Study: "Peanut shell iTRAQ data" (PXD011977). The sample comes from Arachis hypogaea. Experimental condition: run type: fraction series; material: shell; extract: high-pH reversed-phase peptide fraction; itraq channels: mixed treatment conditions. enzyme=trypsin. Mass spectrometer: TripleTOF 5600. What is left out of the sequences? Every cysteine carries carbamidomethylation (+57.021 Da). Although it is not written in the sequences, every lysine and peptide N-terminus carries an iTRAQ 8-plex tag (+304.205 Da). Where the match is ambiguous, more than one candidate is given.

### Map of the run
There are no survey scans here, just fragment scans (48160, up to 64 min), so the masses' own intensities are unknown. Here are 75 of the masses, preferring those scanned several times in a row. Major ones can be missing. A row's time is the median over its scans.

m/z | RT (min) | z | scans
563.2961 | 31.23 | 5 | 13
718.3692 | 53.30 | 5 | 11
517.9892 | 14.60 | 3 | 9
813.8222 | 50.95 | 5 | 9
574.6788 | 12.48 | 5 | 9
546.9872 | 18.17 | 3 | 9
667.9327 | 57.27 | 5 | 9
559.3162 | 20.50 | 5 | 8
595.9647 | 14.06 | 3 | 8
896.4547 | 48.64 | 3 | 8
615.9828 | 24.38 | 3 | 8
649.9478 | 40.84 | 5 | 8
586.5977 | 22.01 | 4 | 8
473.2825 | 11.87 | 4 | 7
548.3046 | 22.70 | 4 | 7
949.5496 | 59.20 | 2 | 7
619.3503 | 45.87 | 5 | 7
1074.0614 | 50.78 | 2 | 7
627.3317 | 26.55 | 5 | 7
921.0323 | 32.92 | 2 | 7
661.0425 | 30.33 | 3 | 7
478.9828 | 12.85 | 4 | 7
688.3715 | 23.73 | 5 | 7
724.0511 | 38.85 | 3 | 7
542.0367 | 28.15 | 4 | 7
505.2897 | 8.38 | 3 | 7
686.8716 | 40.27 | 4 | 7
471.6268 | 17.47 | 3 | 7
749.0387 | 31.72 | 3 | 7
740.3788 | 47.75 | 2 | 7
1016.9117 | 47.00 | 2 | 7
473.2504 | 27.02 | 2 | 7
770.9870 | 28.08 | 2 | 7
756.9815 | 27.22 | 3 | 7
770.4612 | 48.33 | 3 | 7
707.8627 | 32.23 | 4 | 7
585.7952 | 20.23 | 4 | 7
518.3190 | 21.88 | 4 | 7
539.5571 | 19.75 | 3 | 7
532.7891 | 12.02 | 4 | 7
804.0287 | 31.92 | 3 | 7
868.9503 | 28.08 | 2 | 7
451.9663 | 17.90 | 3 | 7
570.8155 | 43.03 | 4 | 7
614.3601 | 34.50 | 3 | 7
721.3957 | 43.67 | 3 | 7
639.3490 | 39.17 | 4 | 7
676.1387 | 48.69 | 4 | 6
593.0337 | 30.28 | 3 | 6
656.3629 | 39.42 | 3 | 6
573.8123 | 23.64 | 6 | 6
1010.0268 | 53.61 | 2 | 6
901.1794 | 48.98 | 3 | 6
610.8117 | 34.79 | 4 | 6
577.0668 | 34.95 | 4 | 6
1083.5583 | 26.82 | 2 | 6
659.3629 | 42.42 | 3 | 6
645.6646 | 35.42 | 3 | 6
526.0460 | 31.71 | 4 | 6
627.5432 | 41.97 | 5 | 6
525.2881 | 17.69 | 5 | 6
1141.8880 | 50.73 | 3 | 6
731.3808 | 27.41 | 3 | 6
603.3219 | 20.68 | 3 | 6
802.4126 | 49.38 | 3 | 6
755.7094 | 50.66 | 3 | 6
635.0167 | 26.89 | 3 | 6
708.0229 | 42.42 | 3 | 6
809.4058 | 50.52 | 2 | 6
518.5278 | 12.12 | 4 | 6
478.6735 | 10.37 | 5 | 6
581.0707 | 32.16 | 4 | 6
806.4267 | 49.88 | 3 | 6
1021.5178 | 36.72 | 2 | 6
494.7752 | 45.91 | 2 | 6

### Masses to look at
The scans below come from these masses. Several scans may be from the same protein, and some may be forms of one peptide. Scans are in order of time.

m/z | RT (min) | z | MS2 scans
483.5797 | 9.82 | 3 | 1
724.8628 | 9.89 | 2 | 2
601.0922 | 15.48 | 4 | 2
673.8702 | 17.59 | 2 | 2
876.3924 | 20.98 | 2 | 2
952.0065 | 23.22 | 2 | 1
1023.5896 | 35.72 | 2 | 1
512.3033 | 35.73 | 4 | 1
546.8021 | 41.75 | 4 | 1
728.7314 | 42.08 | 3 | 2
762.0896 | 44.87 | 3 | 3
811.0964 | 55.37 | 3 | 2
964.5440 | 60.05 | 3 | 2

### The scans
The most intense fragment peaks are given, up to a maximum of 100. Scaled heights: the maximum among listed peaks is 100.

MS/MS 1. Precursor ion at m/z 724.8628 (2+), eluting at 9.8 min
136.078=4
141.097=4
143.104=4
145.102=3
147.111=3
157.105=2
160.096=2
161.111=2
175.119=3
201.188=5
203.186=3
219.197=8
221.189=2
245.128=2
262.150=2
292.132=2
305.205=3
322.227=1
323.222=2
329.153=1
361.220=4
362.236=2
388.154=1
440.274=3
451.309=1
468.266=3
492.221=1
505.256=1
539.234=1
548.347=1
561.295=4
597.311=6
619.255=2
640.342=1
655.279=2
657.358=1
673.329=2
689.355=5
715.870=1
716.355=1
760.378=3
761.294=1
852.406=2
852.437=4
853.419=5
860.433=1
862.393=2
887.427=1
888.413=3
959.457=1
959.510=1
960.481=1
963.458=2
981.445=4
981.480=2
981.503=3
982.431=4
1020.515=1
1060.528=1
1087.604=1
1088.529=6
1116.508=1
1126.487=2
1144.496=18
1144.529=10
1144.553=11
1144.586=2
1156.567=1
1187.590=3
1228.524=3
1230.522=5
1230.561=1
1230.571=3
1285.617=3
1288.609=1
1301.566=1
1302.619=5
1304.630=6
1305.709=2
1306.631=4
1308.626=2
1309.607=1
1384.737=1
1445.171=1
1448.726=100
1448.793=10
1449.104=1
Ions assigned: 136.08 imm. Y; 175.12 y1; 245.13 y2-NH3; 262.15 y2; 361.22 y3; 440.27 a1; 561.30 y5; 597.31 b2; 689.36 y6; 715.87 precursor-H2O(2+); 716.36 precursor-NH3(2+); 760.38 b3; 852.41 y7; 963.46 y8-H2O; 981.48 y8; 1060.53 a6; 1088.53 b6; 1187.59 b7; 1448.73 precursor
Best candidate: YEYQAEVSR - 90%

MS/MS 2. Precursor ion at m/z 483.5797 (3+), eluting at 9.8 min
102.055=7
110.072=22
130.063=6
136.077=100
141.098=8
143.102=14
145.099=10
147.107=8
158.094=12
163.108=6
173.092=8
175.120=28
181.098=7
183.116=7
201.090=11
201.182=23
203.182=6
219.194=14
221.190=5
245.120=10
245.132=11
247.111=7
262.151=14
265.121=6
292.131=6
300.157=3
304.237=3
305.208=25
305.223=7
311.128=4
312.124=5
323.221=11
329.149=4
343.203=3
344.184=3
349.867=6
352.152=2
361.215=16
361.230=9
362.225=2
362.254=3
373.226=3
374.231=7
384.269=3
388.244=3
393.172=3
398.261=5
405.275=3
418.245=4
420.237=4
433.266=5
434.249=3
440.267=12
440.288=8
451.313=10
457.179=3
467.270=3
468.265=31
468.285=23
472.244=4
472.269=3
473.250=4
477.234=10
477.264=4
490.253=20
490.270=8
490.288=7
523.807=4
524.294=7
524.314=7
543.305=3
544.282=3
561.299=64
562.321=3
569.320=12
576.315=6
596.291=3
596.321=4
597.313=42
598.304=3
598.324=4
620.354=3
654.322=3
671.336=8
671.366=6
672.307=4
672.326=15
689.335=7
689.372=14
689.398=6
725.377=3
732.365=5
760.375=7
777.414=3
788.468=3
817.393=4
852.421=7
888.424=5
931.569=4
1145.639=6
Same neutral mass as scan 1, in a different charge state and at about the same time. Recurring here: scan 1's b2, b3, y1, y2, y3, y5 and y7.
Ions assigned: 102.06 imm. E; 136.08 imm. Y; 158.09 y1-NH3; 175.12 y1; 245.12 y2-NH3; 262.15 y2; 292.13 internal-YQ; 300.16 internal-AEV; 343.20 y3-H2O; 361.22 y3; 440.29 a1; 468.29 b1; 472.24 y4-H2O; 490.27 y4; 544.28 y5-NH3; 561.30 y5; 569.32 a2; 597.31 b2; 671.34 y6-H2O; 672.33 y6-NH3; 760.38 b3; 852.42 y7; 888.42 b4
Best candidate: YEYQAEVSR - 99%

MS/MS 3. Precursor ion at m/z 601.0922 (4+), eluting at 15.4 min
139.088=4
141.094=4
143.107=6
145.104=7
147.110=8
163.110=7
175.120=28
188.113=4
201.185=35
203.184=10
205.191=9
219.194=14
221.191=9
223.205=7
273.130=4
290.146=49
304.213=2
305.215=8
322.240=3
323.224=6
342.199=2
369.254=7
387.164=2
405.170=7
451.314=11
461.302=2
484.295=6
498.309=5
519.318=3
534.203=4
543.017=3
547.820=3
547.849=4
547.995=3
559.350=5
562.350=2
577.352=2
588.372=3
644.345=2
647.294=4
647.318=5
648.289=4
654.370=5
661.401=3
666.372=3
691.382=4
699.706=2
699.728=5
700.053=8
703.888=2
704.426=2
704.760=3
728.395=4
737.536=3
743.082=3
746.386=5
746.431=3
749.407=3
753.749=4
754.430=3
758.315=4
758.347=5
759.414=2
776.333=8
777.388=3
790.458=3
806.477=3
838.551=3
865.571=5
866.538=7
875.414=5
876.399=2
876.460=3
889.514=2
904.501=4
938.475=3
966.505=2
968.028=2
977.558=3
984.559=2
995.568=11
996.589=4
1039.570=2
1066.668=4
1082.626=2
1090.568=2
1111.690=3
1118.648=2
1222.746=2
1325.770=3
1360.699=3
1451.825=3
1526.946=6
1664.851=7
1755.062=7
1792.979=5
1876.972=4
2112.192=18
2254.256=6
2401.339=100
Ions assigned: 175.12 y1; 290.15 y2; 342.20 internal-VEI; 369.25 b1(2+); 387.16 y3-H2O; 405.17 y3; 498.31 b3(2+); 534.20 y4; 647.29 y5; 654.37 y8(2+); 703.89 y9(2+); 704.76 b10(3+); 743.08 b11(3+); 758.32 y6-H2O; 759.41 y10-H2O(2+); 776.33 y6; 790.46 internal-EEVK; 838.55 a2; 866.54 b2; 875.41 y7; 1526.95 b5; 1664.85 y11; 1755.06 b7; 2112.19 b10; 2401.34 precursor
Best candidate: KEEVKVEIEDDR - 99%

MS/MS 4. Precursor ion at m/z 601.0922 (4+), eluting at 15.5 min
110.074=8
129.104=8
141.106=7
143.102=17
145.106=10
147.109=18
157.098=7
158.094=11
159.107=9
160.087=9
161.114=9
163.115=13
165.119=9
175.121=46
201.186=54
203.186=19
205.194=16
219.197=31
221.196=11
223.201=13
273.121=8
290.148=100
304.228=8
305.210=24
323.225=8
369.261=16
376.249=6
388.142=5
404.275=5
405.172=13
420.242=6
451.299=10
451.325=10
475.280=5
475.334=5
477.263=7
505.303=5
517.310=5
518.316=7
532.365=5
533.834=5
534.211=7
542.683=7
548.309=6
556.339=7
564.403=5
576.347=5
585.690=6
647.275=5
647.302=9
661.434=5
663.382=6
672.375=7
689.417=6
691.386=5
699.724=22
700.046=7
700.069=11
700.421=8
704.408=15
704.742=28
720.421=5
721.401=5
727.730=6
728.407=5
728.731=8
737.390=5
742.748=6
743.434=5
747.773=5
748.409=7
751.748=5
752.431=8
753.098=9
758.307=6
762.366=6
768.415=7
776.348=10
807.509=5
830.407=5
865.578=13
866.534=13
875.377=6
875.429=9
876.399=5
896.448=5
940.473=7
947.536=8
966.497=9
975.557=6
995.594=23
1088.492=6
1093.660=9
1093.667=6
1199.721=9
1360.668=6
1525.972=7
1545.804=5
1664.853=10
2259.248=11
The same precursor as scan 3 and at about the same time. The peaks in common include scan 3's b10(3+), y1, y2, y3, y4, y5, y6 and y11.
Ions assigned: 158.09 y1-NH3; 175.12 y1; 273.12 y2-NH3; 290.15 y2; 305.21 intact tag; 369.26 b1(2+); 388.14 y3-NH3; 405.17 y3; 534.21 y4; 542.68 b6(3+); 585.69 b7(3+); 647.30 y5; 704.74 b10(3+); 768.42 y10(2+); 776.35 y6; 995.59 b3; 1664.85 y11
Best candidate: KEEVKVEIEDDR - 99%

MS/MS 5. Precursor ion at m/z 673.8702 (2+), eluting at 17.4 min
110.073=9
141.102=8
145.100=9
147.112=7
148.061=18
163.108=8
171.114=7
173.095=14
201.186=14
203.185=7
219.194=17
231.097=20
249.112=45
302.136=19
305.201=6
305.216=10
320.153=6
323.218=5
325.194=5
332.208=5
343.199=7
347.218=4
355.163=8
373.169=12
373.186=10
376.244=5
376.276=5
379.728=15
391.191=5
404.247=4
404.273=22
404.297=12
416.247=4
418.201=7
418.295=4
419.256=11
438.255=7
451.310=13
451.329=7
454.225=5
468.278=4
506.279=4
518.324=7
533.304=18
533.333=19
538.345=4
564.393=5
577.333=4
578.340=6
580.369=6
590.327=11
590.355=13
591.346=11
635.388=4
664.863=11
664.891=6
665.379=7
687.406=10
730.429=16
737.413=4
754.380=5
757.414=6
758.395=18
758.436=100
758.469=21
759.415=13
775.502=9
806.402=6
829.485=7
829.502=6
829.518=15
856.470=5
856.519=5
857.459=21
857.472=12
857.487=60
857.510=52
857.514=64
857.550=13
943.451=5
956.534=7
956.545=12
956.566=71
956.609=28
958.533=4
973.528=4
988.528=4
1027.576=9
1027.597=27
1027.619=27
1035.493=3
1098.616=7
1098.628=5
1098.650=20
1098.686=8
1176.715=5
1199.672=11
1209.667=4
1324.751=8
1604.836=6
Ions assigned: 148.06 y1; 231.10 y2-H2O; 249.11 y2; 302.14 y3-H2O; 305.22 intact tag; 320.15 y3; 343.20 internal-VAAT; 355.16 internal-EGPA; 373.17 y4-H2O; 391.19 y4; 404.27 b1; 533.33 b2; 590.36 b3; 664.86 precursor-H2O(2+); 665.38 precursor-NH3(2+); 687.41 b4; 757.41 y8; 758.44 b5; 829.52 a6; 857.51 b6; 956.57 b7; 1027.62 b8; 1098.65 b9; 1199.67 b10
Best candidate: VEGPAVVAATE - 99%

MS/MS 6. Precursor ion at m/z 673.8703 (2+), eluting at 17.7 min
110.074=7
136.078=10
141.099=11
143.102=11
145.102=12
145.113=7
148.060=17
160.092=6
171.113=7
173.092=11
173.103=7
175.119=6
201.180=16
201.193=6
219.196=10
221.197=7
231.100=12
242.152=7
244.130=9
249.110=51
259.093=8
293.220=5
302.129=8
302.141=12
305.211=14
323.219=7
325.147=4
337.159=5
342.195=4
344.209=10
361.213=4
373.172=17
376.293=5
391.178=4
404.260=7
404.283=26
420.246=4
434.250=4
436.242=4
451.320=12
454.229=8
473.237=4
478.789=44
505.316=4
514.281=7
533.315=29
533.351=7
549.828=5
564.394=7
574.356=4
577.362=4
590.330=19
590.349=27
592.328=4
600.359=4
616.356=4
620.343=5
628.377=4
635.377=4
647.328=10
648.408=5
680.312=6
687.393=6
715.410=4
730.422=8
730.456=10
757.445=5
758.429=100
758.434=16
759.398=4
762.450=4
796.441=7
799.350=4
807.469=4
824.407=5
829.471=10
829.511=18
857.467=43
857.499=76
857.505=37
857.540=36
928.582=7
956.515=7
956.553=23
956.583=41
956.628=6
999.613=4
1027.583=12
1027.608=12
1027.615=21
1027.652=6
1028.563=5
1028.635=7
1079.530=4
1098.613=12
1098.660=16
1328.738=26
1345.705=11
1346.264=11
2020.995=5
Same precursor as scan 5 and at about the same time. The peaks in common include that scan's b4, b5, b6, b7, b8, b9, y1 and y2.
Ions assigned: 148.06 y1; 231.10 y2-H2O; 242.15 internal-VAA; 244.13 internal-AAT; 249.11 y2; 302.13 y3-H2O; 305.21 intact tag; 373.17 y4-H2O; 376.29 a1; 391.18 y4; 404.28 b1; 533.32 b2; 590.35 b3; 687.39 b4; 758.43 b5; 829.51 a6; 857.51 b6; 928.58 a7; 956.58 b7; 999.61 a8; 1027.61 b8; 1098.66 b9
Best candidate: VEGPAVVAATE - 99%

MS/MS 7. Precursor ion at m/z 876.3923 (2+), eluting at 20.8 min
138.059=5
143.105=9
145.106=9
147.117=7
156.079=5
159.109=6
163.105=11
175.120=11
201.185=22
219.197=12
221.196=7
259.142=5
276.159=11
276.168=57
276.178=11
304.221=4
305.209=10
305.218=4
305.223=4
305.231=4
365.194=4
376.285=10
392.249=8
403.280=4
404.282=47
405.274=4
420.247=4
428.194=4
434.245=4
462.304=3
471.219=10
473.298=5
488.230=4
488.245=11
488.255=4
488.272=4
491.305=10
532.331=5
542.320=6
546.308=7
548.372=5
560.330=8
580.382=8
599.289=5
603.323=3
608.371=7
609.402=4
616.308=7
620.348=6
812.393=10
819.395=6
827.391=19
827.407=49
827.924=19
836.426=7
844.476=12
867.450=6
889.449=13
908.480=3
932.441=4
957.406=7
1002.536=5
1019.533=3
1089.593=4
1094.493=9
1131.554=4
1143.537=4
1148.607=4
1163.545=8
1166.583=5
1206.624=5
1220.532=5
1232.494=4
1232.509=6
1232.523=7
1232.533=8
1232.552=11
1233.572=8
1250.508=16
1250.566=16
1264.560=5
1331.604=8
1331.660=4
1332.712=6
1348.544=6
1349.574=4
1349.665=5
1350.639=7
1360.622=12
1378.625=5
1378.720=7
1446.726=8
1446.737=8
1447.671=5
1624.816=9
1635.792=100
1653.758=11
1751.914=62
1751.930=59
Ions assigned: no assignments
Best candidate: not identified

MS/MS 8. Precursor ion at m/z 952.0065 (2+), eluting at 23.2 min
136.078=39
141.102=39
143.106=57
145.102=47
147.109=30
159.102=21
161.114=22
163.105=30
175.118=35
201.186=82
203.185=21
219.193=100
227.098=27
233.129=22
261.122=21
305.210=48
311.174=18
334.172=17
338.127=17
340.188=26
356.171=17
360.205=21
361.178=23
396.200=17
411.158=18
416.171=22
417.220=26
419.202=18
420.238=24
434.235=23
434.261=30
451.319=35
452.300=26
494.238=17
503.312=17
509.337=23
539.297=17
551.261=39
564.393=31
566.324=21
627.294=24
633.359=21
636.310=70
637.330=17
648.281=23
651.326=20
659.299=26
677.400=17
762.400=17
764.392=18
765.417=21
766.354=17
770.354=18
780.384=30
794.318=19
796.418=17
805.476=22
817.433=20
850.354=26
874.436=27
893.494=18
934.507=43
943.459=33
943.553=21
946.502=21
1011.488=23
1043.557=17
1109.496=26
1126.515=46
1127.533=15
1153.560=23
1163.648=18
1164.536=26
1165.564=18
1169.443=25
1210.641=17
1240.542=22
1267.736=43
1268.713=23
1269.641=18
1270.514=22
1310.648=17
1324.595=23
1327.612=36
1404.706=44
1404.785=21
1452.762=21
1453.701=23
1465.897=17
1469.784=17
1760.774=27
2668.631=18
Ions assigned: 305.21 intact tag; 434.26 b1; 451.32 y1; 564.39 y2; 636.31 b3; 1011.49 b6; 1109.50 b7-NH3; 1126.52 b7; 1240.54 b8; 1267.74 y8; 1452.76 y10-NH3; 1469.78 y10
Best candidate: ESN(+0.98)EFVDNVLK - 50%; else another sequence or form - 50%

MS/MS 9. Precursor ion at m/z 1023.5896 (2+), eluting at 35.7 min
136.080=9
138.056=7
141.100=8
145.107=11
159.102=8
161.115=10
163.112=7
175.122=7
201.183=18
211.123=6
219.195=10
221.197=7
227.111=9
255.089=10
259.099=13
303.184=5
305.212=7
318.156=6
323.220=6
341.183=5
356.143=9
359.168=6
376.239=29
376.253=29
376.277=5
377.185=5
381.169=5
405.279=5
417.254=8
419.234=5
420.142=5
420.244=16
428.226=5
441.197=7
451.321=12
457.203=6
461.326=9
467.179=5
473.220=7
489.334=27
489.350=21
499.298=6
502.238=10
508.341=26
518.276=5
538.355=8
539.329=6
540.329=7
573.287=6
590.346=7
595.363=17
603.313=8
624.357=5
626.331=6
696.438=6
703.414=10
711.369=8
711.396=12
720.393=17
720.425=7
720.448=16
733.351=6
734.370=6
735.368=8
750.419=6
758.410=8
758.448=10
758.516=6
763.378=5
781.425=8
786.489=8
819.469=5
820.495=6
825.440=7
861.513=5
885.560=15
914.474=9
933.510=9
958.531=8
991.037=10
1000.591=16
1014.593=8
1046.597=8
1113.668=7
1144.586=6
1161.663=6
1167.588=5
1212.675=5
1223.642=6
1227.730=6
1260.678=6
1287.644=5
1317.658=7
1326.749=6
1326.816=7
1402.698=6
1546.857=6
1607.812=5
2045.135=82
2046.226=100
Ions assigned: 305.21 intact tag; 376.25 b1; 451.32 y1; 489.33 b2; 508.34 y2; 720.43 y4; 786.49 b5; 885.56 b6; 1000.59 b7; 1014.59 precursor-H2O(2+); 1046.60 y7; 1113.67 b8; 1161.66 y8; 1227.73 b9; 1326.82 b10
Best candidate: ALPSLVDINVPDGK - 99%

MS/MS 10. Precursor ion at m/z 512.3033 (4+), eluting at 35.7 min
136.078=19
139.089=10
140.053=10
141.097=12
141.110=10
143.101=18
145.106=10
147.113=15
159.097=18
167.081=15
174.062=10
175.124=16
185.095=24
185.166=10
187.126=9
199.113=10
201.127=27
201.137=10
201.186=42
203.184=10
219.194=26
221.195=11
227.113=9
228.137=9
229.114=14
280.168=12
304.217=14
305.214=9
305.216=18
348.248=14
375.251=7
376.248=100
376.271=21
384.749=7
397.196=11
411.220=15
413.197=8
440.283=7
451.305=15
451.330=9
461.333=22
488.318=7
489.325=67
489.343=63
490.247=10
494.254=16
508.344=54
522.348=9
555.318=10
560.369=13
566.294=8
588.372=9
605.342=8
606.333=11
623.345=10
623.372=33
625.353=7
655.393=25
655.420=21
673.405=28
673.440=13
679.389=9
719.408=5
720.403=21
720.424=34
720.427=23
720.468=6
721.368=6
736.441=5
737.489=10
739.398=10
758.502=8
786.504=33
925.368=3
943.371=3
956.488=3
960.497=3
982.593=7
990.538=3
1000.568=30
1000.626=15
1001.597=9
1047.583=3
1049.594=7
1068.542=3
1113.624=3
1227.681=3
Same neutral mass as scan 9, at another charge and at about the same time. The peaks in common include scan 9's b1, b2, b5, y2 and y4.
Ions assigned: 305.21 intact tag; 348.25 a1; 376.25 b1; 461.33 a2; 489.33 b2; 508.34 y2; 606.33 y3-NH3; 623.37 y3; 625.35 internal-PSLVDI; 655.42 b4-H2O; 673.41 b4; 720.42 y4; 786.50 b5; 982.59 b7-H2O
Best candidate: ALPSLVDINVPDGK - 99%

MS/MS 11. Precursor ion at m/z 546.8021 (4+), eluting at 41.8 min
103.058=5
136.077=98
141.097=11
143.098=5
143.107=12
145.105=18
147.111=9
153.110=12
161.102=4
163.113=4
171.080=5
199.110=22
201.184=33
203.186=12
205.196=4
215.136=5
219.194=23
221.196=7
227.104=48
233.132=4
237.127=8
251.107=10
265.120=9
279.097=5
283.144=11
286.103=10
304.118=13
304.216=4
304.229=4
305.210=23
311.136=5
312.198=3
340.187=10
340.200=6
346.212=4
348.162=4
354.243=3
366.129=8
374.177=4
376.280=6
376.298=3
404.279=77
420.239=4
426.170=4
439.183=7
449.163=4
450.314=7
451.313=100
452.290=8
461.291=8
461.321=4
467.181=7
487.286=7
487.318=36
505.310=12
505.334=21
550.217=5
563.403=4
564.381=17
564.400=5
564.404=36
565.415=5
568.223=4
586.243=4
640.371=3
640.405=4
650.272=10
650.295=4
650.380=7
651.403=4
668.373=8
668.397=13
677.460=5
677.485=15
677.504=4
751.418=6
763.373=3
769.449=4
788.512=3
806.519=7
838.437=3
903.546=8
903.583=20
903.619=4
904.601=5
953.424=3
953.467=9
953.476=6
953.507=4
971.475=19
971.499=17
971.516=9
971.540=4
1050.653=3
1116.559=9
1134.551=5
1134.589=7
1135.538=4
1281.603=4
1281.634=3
Ions assigned: 136.08 imm. Y; 227.10 internal-PE; 265.12 internal-TY; 279.10 internal-DY; 305.21 intact tag; 340.19 internal-PEL; 366.13 internal-SDY; 376.28 a1; 404.28 b1; 451.31 y1; 452.29 y5(2+); 487.32 b2-H2O; 505.33 b2; 564.40 y2; 640.41 a3; 650.38 b3-H2O; 668.40 b3; 677.49 y3; 751.42 b4-H2O; 769.45 b4; 788.51 y4-H2O; 806.52 y4; 903.58 y5; 953.48 b6-H2O; 971.50 b6; 1050.65 y6; 1116.56 b7-H2O; 1134.55 b7; 1281.63 b8
Best candidate: VTYTSDYFPELLK - 99%

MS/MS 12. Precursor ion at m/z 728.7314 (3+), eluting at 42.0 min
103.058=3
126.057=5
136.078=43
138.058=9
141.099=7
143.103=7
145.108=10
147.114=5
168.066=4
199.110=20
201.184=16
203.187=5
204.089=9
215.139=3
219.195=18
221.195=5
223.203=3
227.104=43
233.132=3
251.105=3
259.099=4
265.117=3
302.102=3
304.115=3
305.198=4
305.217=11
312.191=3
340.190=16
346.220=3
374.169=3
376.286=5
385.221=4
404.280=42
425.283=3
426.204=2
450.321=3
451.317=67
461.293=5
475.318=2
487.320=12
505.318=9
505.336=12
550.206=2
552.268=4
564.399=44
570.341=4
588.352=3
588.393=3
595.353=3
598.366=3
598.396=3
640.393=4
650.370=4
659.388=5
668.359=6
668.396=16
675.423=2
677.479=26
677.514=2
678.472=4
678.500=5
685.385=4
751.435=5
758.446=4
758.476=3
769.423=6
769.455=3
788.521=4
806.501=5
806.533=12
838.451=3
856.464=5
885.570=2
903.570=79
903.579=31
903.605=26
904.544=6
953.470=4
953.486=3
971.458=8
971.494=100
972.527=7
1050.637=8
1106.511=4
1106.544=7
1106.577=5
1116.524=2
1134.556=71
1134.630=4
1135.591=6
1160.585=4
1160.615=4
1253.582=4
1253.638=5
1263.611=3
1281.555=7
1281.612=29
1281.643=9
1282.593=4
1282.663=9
The same neutral mass as scan 11, in a different charge state and at about the same time. The peaks in common include scan 11's b7, b8, y1, y2, y3, y4, y5 and y6.
Ions assigned: 136.08 imm. Y; 227.10 internal-PE; 265.12 internal-TY; 304.12 internal-TSD; 374.17 internal-FPE; 376.29 a1; 404.28 b1; 451.32 y1; 487.32 b2-H2O; 505.34 b2; 564.40 y2; 598.37 y7-H2O(2+); 640.39 a3; 650.37 b3-H2O; 668.40 b3; 677.48 y3; 751.44 b4-H2O; 788.52 y4-H2O; 806.53 y4; 838.45 b5-H2O; 856.46 b5; 885.57 y5-H2O; 903.58 y5; 953.49 b6-H2O; 971.49 b6; 1050.64 y6; 1134.56 b7; 1253.64 a8; 1263.61 b8-H2O; 1281.64 b8
Best candidate: VTYTSDYFPELLK - 99%

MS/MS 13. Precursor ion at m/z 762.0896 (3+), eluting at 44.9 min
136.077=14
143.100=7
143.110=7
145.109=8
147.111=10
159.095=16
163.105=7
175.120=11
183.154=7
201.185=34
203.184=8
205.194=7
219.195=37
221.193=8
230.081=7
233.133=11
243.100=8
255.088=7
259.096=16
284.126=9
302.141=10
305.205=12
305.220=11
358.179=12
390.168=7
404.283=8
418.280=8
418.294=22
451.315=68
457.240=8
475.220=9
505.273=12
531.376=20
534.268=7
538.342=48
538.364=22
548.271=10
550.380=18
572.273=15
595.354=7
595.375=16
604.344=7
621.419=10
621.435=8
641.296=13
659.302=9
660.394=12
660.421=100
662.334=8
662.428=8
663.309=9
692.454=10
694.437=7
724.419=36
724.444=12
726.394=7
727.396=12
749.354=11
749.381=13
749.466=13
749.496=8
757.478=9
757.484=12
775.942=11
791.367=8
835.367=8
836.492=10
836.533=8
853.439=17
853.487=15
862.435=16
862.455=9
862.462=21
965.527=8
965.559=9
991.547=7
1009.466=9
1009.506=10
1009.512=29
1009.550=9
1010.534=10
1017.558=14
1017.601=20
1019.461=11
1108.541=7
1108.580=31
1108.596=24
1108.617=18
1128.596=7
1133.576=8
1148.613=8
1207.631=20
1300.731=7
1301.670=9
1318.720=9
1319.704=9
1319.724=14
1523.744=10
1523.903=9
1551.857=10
Ions assigned: 136.08 imm. Y; 418.29 b1; 451.32 y1; 457.24 internal-PPYV; 475.22 internal-PYVD; 531.38 b2; 538.34 y2; 572.27 internal-PPYVD; 659.30 internal-PPYVDS; 660.42 b3; 724.42 y3; 757.48 b4; 836.53 b5-H2O; 853.49 y4; 1017.60 b6; 1300.73 b9-H2O; 1318.72 b9
Best candidate: LLEPPYVDSLEWSK - 50%; else LLEPPYVDSIEWSK - 50%
Probable second peptide in the scan: NTNDIFVVLESGAAVK [z=3] - 550.38 y2; 621.42 y3; 692.45 y4; 862.46 b5; 965.56 y7; 1108.60 b7

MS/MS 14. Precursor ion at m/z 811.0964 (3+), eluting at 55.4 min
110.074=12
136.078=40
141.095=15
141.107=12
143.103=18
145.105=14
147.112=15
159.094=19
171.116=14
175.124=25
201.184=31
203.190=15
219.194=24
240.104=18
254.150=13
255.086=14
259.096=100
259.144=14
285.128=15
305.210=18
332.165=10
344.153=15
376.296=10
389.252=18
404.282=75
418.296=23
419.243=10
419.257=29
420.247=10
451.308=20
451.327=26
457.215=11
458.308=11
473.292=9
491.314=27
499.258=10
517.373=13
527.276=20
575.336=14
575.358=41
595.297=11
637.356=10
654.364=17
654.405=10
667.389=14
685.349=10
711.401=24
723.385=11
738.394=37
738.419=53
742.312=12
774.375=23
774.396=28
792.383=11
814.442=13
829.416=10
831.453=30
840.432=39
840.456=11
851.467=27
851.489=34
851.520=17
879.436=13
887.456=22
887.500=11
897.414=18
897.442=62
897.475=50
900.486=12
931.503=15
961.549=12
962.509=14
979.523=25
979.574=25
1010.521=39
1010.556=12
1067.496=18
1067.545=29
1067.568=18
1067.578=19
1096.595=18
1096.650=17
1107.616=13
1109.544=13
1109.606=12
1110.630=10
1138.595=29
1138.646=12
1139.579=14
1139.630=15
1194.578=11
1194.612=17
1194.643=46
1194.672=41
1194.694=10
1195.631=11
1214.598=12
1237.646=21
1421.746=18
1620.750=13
Ions assigned: 136.08 imm. Y; 259.14 y2-NH3; 389.25 y3; 404.28 b1; 491.31 b2; 575.36 y5; 654.36 b3; 711.40 b4; 738.42 y6; 840.43 b5; 851.49 y7; 879.44 b6-H2O; 897.48 b6; 961.55 y8-H2O; 962.51 y18-NH3(2+); 979.57 y8; 1010.56 b7; 1067.57 b8; 1107.62 y9; 1138.60 b9; 1194.64 y10
Best candidate: VSYGEGIGAVSQQLYSVLTR - 99%

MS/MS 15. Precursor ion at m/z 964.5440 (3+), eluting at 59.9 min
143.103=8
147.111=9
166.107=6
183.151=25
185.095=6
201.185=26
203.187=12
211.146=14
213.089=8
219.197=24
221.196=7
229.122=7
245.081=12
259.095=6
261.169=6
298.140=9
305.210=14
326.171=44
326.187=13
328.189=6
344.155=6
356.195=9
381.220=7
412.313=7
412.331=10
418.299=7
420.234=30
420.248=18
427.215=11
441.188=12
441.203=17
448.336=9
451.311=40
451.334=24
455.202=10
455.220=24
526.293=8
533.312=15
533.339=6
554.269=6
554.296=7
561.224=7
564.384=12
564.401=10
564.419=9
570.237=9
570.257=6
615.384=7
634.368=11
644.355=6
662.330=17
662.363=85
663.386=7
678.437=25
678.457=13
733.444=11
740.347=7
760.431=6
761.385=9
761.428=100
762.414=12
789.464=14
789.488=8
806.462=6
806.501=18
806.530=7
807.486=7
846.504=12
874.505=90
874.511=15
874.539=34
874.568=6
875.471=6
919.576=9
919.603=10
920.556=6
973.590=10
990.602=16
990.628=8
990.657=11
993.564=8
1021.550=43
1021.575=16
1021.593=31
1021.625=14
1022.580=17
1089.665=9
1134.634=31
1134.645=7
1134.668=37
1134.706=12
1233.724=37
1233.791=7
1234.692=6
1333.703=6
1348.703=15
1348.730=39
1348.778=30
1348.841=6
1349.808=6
Ions assigned: 305.21 intact tag; 326.17 internal-DPI; 420.23 b1; 451.31 y1; 533.31 b2; 564.40 y2; 634.37 a3; 644.36 b3-H2O; 662.36 b3; 678.44 y3; 761.43 b4; 789.49 y4-NH3; 806.50 y4; 874.51 b5; 919.58 y5; 973.59 y6-NH3; 990.63 y6; 1021.59 b6; 1134.67 b7; 1233.72 b8; 1348.78 b9
Best candidate: DLEVLFLVDPIDEVAIQNLK - 99%

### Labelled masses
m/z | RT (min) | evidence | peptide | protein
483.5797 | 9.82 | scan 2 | YEYQAEVSR | Uncharacterized protein (A0A444YFP3)
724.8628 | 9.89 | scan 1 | YEYQAEVSR | Uncharacterized protein (A0A444YFP3)
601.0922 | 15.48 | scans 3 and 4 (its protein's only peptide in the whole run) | KEEVKVEIEDDR | SHSP domain-containing protein (A0A444YD32) (rests on one peptide)
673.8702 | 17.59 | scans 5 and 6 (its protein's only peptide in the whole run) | VEGPAVVAATE | DUF3700 domain-containing protein (A0A444ZCH6) (rests on one peptide)
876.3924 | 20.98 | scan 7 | unassigned | -
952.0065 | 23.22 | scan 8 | ESN(+0.98)EFVDNVLK (uncertain) | glutamate--tRNA ligase (A0A445BLF5), if the peptide is right
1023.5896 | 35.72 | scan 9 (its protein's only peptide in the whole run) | ALPSLVDINVPDGK | Serine/threonine-protein phosphatase 5 (A0A444YEY2) (rests on one peptide)
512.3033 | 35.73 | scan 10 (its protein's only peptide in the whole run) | ALPSLVDINVPDGK | Serine/threonine-protein phosphatase 5 (A0A444YEY2) (rests on one peptide)
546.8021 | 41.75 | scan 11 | VTYTSDYFPELLK | glutamate--tRNA ligase (A0A445BLF5)
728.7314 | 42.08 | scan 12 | VTYTSDYFPELLK | glutamate--tRNA ligase (A0A445BLF5)
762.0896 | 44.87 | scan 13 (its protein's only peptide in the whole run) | LLEPPYVDSLEWSK (I or L uncertain) | Probable 6-phosphogluconolactonase (A0A444XRV6) (rests on one peptide)
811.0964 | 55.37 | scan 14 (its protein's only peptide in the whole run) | VSYGEGIGAVSQQLYSVLTR | Branched-chain-amino-acid aminotransferase (A0A444ZAT6) (rests on one peptide)
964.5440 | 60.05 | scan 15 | DLEVLFLVDPIDEVAIQNLK | Uncharacterized protein (A0A444YFP3)

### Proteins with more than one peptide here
- Scans 1, 2 and 15: 2 peptides of Uncharacterized protein (Ahy_B07g088881, A0A444YFP3). These scans cover residues 88-96 and 572-591 of its 789 residues.